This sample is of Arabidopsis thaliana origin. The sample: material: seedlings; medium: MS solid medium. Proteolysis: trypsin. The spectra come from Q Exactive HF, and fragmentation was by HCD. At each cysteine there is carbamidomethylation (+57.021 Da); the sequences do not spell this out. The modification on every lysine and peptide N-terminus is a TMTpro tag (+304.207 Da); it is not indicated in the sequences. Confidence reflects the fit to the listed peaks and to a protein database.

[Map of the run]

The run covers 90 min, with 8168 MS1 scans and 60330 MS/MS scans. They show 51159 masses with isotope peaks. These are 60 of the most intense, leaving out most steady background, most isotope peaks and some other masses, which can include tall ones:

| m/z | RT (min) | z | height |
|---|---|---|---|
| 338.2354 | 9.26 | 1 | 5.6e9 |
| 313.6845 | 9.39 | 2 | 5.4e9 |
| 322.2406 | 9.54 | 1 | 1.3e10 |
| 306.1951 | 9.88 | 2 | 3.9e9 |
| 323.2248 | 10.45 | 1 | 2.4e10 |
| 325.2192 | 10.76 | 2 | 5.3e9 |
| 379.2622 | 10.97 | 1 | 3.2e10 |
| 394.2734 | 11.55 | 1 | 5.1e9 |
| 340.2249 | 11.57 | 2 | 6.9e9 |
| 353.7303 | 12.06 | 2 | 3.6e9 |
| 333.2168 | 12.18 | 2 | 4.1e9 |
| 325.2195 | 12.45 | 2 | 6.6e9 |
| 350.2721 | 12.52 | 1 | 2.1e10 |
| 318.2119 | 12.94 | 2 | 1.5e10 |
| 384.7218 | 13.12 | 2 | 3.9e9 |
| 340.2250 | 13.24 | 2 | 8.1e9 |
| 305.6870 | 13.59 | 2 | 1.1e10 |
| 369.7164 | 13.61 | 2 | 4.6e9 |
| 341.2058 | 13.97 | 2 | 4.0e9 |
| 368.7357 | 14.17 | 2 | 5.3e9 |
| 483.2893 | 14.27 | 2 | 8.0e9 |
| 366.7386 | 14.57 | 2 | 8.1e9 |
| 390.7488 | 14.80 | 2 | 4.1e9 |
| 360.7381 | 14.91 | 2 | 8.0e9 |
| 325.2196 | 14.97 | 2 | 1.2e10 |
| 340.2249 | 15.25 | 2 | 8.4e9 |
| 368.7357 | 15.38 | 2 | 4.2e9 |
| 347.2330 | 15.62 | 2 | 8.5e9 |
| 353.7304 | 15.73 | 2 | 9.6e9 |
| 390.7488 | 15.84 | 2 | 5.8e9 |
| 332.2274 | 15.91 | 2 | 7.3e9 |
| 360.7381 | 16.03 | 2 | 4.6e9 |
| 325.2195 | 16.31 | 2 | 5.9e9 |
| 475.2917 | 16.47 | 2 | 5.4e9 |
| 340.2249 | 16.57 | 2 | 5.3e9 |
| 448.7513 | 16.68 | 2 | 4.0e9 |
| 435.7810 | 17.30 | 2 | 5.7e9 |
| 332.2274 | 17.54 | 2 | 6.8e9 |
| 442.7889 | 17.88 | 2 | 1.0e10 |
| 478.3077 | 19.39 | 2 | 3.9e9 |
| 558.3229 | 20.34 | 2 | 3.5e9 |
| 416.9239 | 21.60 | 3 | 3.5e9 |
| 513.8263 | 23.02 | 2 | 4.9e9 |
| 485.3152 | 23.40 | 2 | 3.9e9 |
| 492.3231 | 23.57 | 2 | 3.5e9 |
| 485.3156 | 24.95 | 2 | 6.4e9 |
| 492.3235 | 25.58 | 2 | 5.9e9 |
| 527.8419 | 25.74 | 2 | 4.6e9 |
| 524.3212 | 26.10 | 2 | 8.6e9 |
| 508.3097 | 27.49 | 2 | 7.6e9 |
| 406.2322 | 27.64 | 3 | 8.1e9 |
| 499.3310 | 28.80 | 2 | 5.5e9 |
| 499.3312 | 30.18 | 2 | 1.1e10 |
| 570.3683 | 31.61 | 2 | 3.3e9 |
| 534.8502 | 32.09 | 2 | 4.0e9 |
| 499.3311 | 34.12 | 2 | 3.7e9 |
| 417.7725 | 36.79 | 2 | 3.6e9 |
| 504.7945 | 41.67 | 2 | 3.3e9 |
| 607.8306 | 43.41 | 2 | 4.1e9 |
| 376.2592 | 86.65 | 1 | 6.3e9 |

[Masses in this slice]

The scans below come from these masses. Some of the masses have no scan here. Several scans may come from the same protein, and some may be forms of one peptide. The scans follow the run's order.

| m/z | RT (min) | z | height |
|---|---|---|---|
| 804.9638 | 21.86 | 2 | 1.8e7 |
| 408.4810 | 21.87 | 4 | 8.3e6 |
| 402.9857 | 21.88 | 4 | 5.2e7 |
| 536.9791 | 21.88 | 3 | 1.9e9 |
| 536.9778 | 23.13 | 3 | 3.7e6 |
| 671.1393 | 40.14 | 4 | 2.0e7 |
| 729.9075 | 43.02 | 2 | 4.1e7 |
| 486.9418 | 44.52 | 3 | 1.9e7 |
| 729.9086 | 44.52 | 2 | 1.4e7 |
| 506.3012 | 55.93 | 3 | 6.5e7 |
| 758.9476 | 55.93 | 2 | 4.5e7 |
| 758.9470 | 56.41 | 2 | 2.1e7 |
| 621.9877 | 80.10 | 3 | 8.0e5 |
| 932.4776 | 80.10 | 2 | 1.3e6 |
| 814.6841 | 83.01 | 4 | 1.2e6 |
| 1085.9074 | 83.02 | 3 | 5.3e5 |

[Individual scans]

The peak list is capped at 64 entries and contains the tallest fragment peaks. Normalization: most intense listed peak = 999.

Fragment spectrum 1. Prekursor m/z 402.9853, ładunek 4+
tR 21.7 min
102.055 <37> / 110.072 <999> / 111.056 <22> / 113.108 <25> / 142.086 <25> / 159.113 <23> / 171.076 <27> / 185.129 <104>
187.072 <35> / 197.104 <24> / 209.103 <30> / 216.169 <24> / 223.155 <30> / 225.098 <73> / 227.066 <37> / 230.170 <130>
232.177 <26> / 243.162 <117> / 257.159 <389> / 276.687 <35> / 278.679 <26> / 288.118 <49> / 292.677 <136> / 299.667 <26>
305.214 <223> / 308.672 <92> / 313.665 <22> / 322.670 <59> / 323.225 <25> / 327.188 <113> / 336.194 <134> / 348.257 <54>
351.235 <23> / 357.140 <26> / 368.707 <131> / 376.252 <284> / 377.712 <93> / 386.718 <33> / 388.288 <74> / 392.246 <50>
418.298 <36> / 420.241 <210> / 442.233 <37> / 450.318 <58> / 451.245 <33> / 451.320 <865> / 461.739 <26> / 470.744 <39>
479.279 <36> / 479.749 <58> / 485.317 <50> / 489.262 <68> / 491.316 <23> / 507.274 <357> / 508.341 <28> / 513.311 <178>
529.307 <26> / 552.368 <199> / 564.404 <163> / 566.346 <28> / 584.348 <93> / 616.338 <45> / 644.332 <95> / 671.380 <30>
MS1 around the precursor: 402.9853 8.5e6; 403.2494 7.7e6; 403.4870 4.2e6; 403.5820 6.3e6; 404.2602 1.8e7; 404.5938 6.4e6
Peak identities: {"y1": 451.320, "y2": 552.368, "y2++": 276.687, "b1": 376.252, "b2": 513.311, "b2++": 257.159, "b3": 584.348, "b3++": 292.677, "b4": 671.380, "b4++": 336.194, "b5++": 386.718, "b7++": 479.749, "b4-H2O++": 327.188, "b5-H2O++": 377.712, "b6-H2O++": 442.233, "b7-H2O++": 470.744, "a1": 348.257, "a2": 485.317, "internal EG": 187.072, "internal HA": 209.103, "internal TEG": 288.118, "immonium E": 102.055, "immonium H": 110.072, "intact tag": 305.214}
Shortlist:
#1 AHASTEGVTK (confident, 99%)
Source protein: Phosphoglycerate kinase 1, chloroplastic (PGK1, Q9LD57) (or a close relative)

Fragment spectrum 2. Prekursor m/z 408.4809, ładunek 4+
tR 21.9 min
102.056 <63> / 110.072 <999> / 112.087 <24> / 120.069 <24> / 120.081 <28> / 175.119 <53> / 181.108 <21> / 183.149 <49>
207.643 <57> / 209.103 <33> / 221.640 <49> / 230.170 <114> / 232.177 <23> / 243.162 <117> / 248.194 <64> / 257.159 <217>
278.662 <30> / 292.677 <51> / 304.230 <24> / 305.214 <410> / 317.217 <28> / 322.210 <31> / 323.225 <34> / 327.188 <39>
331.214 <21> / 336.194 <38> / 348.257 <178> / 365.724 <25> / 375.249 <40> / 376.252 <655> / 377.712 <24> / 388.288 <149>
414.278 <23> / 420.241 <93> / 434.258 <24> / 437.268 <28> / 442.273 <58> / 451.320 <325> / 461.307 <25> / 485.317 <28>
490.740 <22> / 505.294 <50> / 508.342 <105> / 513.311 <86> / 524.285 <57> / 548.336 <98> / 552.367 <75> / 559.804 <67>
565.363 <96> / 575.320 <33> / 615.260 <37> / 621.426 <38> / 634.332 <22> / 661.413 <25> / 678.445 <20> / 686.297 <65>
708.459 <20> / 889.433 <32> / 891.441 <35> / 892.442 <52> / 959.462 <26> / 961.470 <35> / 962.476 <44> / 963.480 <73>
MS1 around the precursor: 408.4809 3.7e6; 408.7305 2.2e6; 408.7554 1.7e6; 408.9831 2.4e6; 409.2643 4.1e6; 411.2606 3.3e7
Against scan 1, this peptide measures about 21.98 Da heavier. The peaks in common include scan 1's b1, b2, b2++, b3++, b4++, y1 and y2. Moved by the same mass, divided by the ion's charge: scan 1's b7++ to 490.740.
Peak identities: {"y1": 451.320, "y2": 552.367, "y4": 708.459, "y7++": 524.285, "y8++": 559.804, "b1": 376.252, "b2": 513.311, "b2++": 257.159, "b3++": 292.677, "b4++": 336.194, "b7++": 490.740, "y3-H2O++": 317.217, "b4-H2O++": 327.188, "b5-H2O++": 377.712, "a1": 348.257, "a2": 485.317, "internal HA-CO": 181.108, "internal HA": 209.103, "immonium H": 110.072, "intact tag": 305.214}
Shortlist:
#1 AHASTEGVTK, carrying a sodium ion in place of a proton (+21.982 Da) at an undetermined site (probable, 90%)
Source protein: Phosphoglycerate kinase 1, chloroplastic (PGK1, Q9LD57) (or a close relative)

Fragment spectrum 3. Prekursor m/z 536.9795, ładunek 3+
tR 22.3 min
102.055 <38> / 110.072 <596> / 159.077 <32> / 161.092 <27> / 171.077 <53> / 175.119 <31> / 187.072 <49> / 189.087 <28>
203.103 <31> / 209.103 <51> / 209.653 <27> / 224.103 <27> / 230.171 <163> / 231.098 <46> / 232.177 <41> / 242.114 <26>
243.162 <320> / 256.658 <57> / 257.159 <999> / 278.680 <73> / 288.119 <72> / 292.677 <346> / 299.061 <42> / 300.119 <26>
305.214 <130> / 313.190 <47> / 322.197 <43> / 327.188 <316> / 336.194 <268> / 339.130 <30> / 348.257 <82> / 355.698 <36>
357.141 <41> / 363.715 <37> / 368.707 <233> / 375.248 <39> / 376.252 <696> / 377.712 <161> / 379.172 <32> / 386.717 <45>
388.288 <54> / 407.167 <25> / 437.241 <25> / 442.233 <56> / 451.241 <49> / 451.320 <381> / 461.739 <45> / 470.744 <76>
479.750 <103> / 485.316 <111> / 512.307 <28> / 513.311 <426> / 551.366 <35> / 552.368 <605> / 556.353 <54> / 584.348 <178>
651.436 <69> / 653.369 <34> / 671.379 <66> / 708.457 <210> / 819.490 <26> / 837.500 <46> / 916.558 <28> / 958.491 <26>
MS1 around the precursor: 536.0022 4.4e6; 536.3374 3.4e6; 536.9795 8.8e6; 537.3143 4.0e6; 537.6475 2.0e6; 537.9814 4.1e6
The same neutral mass as scan 1, in a different charge state. Recurring here: that scan's b3, b3++, b4, b4++, b5++, b7++, y1 and y2.
Peak identities: {"y1": 451.320, "y2": 552.368, "y3": 651.436, "y4": 708.457, "y5": 837.500, "b1": 376.252, "b2": 513.311, "b2++": 257.159, "b3": 584.348, "b3++": 292.677, "b4": 671.379, "b4++": 336.194, "b5++": 386.717, "b6++": 451.241, "b7": 958.491, "b7++": 479.750, "y5-H2O": 819.490, "b4-H2O": 653.369, "b4-H2O++": 327.188, "b5-H2O++": 377.712, "b6-H2O++": 442.233, "b7-H2O++": 470.744, "a1": 348.257, "a2": 485.316, "a3": 556.353, "internal AS": 159.077, "internal ST-CO": 161.092, "internal ST-H2O": 171.077, "internal EG": 187.072, "internal ST": 189.087, "internal TE-CO": 203.103, "internal HA": 209.103, "internal TE": 231.098, "internal TEG": 288.119, "immonium E": 102.055, "immonium H": 110.072, "intact tag": 305.214}
Shortlist:
#1 AHASTEGVTK (confident, 99%)
Source protein: Phosphoglycerate kinase 1, chloroplastic (PGK1, Q9LD57) (or a close relative)

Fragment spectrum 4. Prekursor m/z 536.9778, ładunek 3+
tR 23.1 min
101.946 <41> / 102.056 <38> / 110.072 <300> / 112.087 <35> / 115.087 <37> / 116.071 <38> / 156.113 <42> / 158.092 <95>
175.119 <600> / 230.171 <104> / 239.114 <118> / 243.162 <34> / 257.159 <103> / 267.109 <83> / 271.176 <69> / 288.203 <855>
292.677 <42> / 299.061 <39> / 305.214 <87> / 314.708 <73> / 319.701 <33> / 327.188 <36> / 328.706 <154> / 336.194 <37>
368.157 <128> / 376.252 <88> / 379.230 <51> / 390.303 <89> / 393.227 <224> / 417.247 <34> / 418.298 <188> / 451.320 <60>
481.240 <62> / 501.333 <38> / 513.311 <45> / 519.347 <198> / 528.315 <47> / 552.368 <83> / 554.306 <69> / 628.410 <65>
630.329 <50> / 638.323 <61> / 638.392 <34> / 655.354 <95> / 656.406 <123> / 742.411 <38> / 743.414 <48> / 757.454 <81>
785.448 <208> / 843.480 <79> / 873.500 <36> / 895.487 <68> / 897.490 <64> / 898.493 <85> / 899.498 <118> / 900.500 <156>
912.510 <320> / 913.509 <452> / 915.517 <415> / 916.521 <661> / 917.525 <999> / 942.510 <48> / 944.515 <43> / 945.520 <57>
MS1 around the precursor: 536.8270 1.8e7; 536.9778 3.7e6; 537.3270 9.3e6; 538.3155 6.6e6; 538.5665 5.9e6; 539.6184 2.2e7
The same neutral mass as scan 1, at another charge. The peaks in common include that scan's b1, b2, b2++, b3++, b4++, y1 and y2.
Peak identities: {"y1": 451.320, "y2": 552.368, "b1": 376.252, "b2": 513.311, "b2++": 257.159, "b3++": 292.677, "b4++": 336.194, "b4-H2O++": 327.188, "immonium E": 102.056, "immonium H": 110.072, "intact tag": 305.214}
Shortlist:
#1 AHASTEGVTK (probable, 90%)
Source protein: Phosphoglycerate kinase 1, chloroplastic (PGK1, Q9LD57) (or a close relative)

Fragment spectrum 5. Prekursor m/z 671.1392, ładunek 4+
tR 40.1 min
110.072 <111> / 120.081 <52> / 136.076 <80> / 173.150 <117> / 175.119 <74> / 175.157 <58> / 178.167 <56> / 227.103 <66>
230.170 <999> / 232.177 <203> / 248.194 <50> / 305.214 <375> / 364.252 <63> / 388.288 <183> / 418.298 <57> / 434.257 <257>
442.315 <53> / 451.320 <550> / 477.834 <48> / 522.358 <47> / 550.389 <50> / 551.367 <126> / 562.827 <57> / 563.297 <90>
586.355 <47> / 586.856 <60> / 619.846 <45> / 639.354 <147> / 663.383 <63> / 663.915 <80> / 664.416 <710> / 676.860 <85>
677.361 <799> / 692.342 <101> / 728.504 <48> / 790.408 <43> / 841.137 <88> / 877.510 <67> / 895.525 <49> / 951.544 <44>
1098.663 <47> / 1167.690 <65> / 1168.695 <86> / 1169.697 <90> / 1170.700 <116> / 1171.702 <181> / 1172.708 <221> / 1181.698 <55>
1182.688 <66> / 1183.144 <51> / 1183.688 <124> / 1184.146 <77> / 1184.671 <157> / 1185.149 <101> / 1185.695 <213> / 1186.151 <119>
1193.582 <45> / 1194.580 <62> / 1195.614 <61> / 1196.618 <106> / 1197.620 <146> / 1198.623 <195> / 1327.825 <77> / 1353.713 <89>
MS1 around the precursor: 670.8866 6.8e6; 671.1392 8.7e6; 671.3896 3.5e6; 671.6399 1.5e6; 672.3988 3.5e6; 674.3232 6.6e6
Peak identities: {"y1": 451.320, "y2++": 442.315, "y3++": 477.834, "y4++": 551.367, "y6": 1327.825, "y6++": 664.416, "b1": 434.257, "b2": 563.297, "b3": 692.342, "b4++": 562.827, "b5++": 619.846, "b6": 1353.713, "b6++": 677.361, "b8++": 790.408, "internal PEFAK": 877.510, "immonium F": 120.081, "intact tag": 305.214}
Shortlist:
#1 EEEKNDPEFAKK selected as M+1 (confident, 99%)
Source protein: Phosphoglycerate kinase 1, chloroplastic (PGK1, Q9LD57) (or a close relative)

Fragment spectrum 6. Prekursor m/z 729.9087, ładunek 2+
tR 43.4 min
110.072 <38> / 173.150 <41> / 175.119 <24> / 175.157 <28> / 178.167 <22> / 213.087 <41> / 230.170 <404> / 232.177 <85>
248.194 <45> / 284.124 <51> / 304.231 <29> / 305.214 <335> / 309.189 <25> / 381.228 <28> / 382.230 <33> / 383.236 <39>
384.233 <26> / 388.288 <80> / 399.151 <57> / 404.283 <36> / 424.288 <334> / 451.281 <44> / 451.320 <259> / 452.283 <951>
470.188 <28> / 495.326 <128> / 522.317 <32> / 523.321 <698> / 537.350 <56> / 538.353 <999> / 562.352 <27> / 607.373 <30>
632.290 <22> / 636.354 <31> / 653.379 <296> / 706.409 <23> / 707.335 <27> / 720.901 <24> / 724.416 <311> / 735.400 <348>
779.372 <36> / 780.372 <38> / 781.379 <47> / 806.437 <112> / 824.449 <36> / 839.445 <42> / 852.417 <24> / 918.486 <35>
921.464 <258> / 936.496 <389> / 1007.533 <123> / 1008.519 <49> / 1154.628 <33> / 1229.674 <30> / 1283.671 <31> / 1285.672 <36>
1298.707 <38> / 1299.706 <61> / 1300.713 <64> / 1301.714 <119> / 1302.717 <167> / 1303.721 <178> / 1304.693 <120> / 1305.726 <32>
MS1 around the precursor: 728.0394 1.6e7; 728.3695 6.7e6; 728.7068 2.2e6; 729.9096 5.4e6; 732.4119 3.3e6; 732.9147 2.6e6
Peak identities: {"y1": 451.320, "y2": 538.353, "y3": 653.379, "y4": 724.416, "y5": 839.445, "y6": 936.496, "y7": 1007.533, "b1": 452.283, "b2": 523.321, "b4": 735.400, "b5": 806.437, "b6": 921.464, "y3-NH3": 636.354, "y4-H2O": 706.409, "y6-H2O": 918.486, "a1": 424.288, "a2": 495.326, "precursor-H2O++": 720.901, "internal PD": 213.087, "internal APD": 284.124, "internal PDAN(deam)": 399.151, "intact tag": 305.214}
Shortlist:
#1 FAPDAN(deam)SK (confident, 99%)
Source protein: Phosphoglycerate kinase 1, chloroplastic (PGK1, Q9LD57) (or a close relative)

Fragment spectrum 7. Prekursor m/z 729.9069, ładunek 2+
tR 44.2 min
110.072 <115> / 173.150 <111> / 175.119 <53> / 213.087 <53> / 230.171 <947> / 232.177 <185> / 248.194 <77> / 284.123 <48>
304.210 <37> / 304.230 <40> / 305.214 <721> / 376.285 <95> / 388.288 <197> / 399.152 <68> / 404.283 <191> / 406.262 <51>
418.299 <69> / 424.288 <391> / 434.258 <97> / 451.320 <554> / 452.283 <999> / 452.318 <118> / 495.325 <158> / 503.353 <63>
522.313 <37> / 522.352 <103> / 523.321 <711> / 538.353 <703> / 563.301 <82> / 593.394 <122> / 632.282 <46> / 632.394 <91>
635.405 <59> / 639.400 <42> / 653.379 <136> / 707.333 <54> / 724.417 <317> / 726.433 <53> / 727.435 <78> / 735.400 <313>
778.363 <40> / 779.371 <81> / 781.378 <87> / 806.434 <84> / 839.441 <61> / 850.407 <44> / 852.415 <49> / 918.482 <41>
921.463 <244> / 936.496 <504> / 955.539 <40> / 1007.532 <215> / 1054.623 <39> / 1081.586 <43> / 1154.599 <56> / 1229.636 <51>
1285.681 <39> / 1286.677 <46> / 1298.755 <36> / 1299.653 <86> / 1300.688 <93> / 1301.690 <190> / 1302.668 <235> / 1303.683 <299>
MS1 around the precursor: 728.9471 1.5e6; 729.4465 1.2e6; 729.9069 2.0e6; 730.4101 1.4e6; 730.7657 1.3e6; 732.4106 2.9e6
The same precursor as scan 6. Recurring here: scan 6's b6, y1, y2, y3, y4, y5, y6 and y7.
Peak identities: {"y1": 451.320, "y2": 538.353, "y3": 653.379, "y4": 724.417, "y5": 839.441, "y6": 936.496, "y7": 1007.532, "b1": 452.283, "b2": 523.321, "b4": 735.400, "b5": 806.434, "b6": 921.463, "y6-H2O": 918.482, "a1": 424.288, "a2": 495.325, "internal PD": 213.087, "internal APD": 284.123, "internal PDAN(deam)": 399.152, "intact tag": 305.214}
Shortlist:
#1 FAPDAN(deam)SK (confident, 99%)
Source protein: Phosphoglycerate kinase 1, chloroplastic (PGK1, Q9LD57) (or a close relative)

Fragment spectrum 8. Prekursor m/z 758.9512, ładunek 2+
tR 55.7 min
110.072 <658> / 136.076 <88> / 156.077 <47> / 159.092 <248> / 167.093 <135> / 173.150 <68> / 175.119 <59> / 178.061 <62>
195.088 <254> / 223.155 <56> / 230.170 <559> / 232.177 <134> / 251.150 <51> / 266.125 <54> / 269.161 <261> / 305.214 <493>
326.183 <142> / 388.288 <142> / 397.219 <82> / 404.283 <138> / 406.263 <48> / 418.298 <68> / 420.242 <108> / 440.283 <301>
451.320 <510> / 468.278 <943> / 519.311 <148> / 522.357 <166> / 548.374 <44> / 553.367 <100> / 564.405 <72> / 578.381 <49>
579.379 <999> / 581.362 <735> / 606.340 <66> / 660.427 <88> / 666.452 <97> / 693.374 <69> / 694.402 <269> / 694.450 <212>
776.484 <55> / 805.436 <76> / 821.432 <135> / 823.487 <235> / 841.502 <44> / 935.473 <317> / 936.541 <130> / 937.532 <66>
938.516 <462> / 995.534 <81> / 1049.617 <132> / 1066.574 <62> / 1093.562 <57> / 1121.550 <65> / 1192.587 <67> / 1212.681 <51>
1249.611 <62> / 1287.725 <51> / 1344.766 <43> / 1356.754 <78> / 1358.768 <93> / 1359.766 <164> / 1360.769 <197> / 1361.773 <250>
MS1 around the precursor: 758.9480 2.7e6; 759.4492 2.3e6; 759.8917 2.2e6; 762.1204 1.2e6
Peak identities: {"y1": 451.320, "y2": 522.357, "y3": 579.379, "y4": 694.402, "y6": 936.541, "y7": 1049.617, "b1": 468.278, "b2": 581.362, "b3": 694.450, "b4": 823.487, "b5": 938.516, "b6": 995.534, "b7": 1066.574, "y5-H2O": 805.436, "a1": 440.283, "a2": 553.367, "a3": 666.452, "immonium Y": 136.076, "intact tag": 305.214}
Shortlist:
#1 YLIEN(deam)GAK (confident, 99%)
Source protein: Phosphoglycerate kinase 1, chloroplastic (PGK1, Q9LD57)

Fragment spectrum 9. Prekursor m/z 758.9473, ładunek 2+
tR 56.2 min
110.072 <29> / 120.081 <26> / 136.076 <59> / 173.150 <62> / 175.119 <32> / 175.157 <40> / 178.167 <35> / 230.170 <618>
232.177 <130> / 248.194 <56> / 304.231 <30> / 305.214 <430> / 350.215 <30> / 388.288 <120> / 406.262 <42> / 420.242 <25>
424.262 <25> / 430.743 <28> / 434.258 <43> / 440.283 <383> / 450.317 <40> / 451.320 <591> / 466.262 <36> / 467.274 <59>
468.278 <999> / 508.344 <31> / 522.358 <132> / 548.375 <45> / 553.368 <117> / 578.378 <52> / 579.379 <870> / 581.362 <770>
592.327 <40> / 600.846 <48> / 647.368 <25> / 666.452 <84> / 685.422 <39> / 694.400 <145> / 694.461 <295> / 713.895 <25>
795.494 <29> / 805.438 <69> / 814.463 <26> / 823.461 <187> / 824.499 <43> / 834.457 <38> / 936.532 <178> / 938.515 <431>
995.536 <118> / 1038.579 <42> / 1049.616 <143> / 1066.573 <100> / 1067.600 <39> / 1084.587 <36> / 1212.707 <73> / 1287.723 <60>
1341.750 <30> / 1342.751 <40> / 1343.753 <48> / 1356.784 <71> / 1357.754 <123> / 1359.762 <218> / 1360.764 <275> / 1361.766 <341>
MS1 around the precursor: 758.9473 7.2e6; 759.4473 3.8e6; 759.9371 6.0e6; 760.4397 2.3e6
The same precursor as scan 8. The peaks in common include that scan's b6, b7, y1, y2, y3, y4, y6 and y7.
Peak identities: {"y1": 451.320, "y2": 522.358, "y3": 579.379, "y4": 694.400, "y6": 936.532, "y7": 1049.616, "b1": 468.278, "b2": 581.362, "b5": 938.515, "b6": 995.536, "b7": 1066.573, "y5-H2O": 805.438, "a1": 440.283, "a2": 553.368, "a3": 666.452, "a7": 1038.579, "immonium Y": 136.076, "intact tag": 305.214}
Shortlist:
#1 YLIEN(deam)GAK (confident, 99%)
Source protein: Phosphoglycerate kinase 1, chloroplastic (PGK1, Q9LD57)

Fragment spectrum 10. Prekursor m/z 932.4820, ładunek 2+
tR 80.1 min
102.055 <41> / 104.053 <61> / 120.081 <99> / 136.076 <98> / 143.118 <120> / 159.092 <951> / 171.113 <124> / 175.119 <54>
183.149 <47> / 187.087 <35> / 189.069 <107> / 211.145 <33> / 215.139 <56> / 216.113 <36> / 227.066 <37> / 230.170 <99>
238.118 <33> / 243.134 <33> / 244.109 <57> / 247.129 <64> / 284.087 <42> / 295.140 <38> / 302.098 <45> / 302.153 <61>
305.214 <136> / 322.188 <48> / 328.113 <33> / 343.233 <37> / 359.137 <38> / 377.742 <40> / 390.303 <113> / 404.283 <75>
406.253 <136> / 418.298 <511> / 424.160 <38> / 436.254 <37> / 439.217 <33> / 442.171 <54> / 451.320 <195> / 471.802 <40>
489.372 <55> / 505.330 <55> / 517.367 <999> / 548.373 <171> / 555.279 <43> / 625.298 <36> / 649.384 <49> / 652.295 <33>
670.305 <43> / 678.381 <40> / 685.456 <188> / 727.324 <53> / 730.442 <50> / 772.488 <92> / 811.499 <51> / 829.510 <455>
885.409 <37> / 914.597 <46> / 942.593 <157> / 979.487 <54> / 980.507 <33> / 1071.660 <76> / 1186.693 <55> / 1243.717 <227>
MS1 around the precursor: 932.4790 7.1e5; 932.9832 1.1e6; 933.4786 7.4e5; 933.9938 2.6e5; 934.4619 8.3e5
Peak identities: {"y2": 247.129, "b1": 418.298, "b2": 517.367, "b4": 685.456, "b5": 772.488, "b6": 829.510, "b7": 942.593, "b6-H2O": 811.499, "a1": 390.303, "a2": 489.372, "a7": 914.597, "internal GI-CO": 143.118, "internal GI": 171.113, "internal MG": 189.069, "internal IE-CO": 215.139, "internal GW-CO": 216.113, "internal IE": 243.134, "internal GW": 244.109, "internal EDG-H2O": 284.087, "internal EDG": 302.098, "internal MGL": 302.153, "internal DGW": 359.137, "internal PASGIE": 555.279, "immonium E": 102.055, "immonium M": 104.053, "immonium W": 159.092, "intact tag": 305.214}
Shortlist:
#1 IVPASGIEDGWMGLD (confident, 99%)
Source protein: Phosphoglycerate kinase 1, chloroplastic (PGK1, Q9LD57)

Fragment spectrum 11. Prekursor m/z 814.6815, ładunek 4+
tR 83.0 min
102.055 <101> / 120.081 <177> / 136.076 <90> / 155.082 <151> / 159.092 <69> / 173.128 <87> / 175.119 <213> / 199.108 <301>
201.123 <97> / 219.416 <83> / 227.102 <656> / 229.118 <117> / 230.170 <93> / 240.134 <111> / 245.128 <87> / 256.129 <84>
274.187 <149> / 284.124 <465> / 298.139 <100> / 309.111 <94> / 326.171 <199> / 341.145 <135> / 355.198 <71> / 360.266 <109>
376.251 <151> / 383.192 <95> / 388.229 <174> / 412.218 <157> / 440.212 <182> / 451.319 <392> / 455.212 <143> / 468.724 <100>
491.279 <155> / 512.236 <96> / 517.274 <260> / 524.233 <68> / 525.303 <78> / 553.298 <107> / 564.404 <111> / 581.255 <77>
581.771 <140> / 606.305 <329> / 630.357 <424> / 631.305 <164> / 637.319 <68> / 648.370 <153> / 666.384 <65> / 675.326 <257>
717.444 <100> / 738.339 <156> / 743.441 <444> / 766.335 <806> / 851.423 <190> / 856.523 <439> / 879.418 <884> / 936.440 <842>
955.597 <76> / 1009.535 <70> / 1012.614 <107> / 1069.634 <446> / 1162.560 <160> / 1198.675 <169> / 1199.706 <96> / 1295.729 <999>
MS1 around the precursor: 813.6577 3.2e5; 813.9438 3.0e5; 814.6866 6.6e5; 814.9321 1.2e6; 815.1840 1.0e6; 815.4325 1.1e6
Peak identities: {"y1": 175.119, "y2": 274.187, "y3": 388.229, "y4": 517.274, "y5": 630.357, "y6": 743.441, "y7": 856.523, "y8": 955.597, "y9": 1012.614, "y10": 1069.634, "y11": 1198.675, "y12": 1295.729, "y12++": 648.370, "b1": 376.251, "b2": 491.279, "b3": 606.305, "b4": 766.335, "b5": 879.418, "b6": 936.440, "a4": 738.339, "a5": 851.423, "internal GP": 155.082, "internal SL-CO": 173.128, "internal PE-CO": 199.108, "internal SL": 201.123, "internal PE": 227.102, "internal EV": 229.118, "internal GPE": 284.124, "internal PEV": 326.171, "internal PEGG": 341.145, "internal GPEV": 383.192, "internal PEGGV": 440.212, "internal PEVE": 455.212, "internal PEGGVL": 553.298, "immonium E": 102.055}
Shortlist:
#1 ADDCIGPEVESLVASLPEGGVLLLENVR (confident, 99%)
Source protein: Phosphoglycerate kinase 1, chloroplastic (PGK1, Q9LD57)

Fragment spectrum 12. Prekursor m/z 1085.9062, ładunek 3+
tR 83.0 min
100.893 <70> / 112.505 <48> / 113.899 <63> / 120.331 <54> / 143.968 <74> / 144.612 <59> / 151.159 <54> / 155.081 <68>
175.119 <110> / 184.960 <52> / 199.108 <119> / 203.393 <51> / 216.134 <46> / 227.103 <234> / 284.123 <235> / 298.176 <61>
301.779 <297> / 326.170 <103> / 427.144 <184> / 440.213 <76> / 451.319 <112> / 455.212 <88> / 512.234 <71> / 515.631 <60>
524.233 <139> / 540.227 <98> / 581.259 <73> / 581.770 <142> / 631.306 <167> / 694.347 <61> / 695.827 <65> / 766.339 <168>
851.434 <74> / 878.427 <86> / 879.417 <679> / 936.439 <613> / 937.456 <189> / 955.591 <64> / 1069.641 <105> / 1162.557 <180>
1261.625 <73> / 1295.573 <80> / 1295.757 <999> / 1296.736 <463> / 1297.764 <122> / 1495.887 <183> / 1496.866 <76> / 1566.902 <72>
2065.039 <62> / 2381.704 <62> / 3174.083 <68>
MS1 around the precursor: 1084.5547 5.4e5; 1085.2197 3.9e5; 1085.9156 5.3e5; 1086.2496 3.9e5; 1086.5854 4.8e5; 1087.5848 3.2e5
The same neutral mass as scan 11, at another charge and at about the same time. The peaks in common include scan 11's b4, b5, b6, y1, y8, y10 and y12.
Peak identities: {"y1": 175.119, "y8": 955.591, "y10": 1069.641, "y12": 1295.757, "y15": 1566.902, "b4": 766.339, "b5": 879.417, "b6": 936.439, "b8": 1162.557, "b9": 1261.625, "a5": 851.434, "internal GP": 155.081, "internal PE-CO": 199.108, "internal PE": 227.103, "internal GPE": 284.123, "internal SLP": 298.176, "internal PEV": 326.170, "internal PEGGV": 440.213, "internal PEVE": 455.212}
Shortlist:
#1 ADDCIGPEVESLVASLPEGGVLLLENVR (probable, 90%)
Source protein: Phosphoglycerate kinase 1, chloroplastic (PGK1, Q9LD57)

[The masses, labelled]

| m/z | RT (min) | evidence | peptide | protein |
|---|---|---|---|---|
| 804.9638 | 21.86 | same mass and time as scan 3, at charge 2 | AHASTEGVTK | PGK1 (or a close relative) |
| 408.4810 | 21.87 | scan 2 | AHASTEGVTK and a sodium ion in place of a proton (+21.982 Da), position not fixed by the fragments | PGK1 (or a close relative) |
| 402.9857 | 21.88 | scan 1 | AHASTEGVTK | PGK1 (or a close relative) |
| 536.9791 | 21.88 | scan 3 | AHASTEGVTK | PGK1 (or a close relative) |
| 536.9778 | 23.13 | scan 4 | AHASTEGVTK | PGK1 (or a close relative) |
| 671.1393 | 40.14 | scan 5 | EEEKNDPEFAKK selected as M+1 | PGK1 (or a close relative) |
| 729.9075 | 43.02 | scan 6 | FAPDAN(deam)SK | PGK1 (or a close relative) |
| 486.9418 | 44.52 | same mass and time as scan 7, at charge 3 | FAPDAN(deam)SK | PGK1 (or a close relative) |
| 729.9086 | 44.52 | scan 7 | FAPDAN(deam)SK | PGK1 (or a close relative) |
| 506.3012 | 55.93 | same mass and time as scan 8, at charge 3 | YLIEN(deam)GAK | PGK1 |
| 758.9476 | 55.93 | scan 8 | YLIEN(deam)GAK | PGK1 |
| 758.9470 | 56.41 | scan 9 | YLIEN(deam)GAK | PGK1 |
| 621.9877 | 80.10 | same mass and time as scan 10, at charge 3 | IVPASGIEDGWMGLD | PGK1 |
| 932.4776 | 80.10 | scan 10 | IVPASGIEDGWMGLD | PGK1 |
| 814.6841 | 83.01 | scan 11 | ADDCIGPEVESLVASLPEGGVLLLENVR | PGK1 |
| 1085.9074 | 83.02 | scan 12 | ADDCIGPEVESLVASLPEGGVLLLENVR | PGK1 |

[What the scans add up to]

- Scans 1, 2, 3, 4, 5, 6, 7, 8, 9, 10, 11 and 12: 6 peptides of Phosphoglycerate kinase 1, chloroplastic (PGK1, Q9LD57). These scans cover residues 126-133, 170-197, 201-212, 231-240 and 352-374 of its 481 residues. 3 of the peptides could also come from a close relative.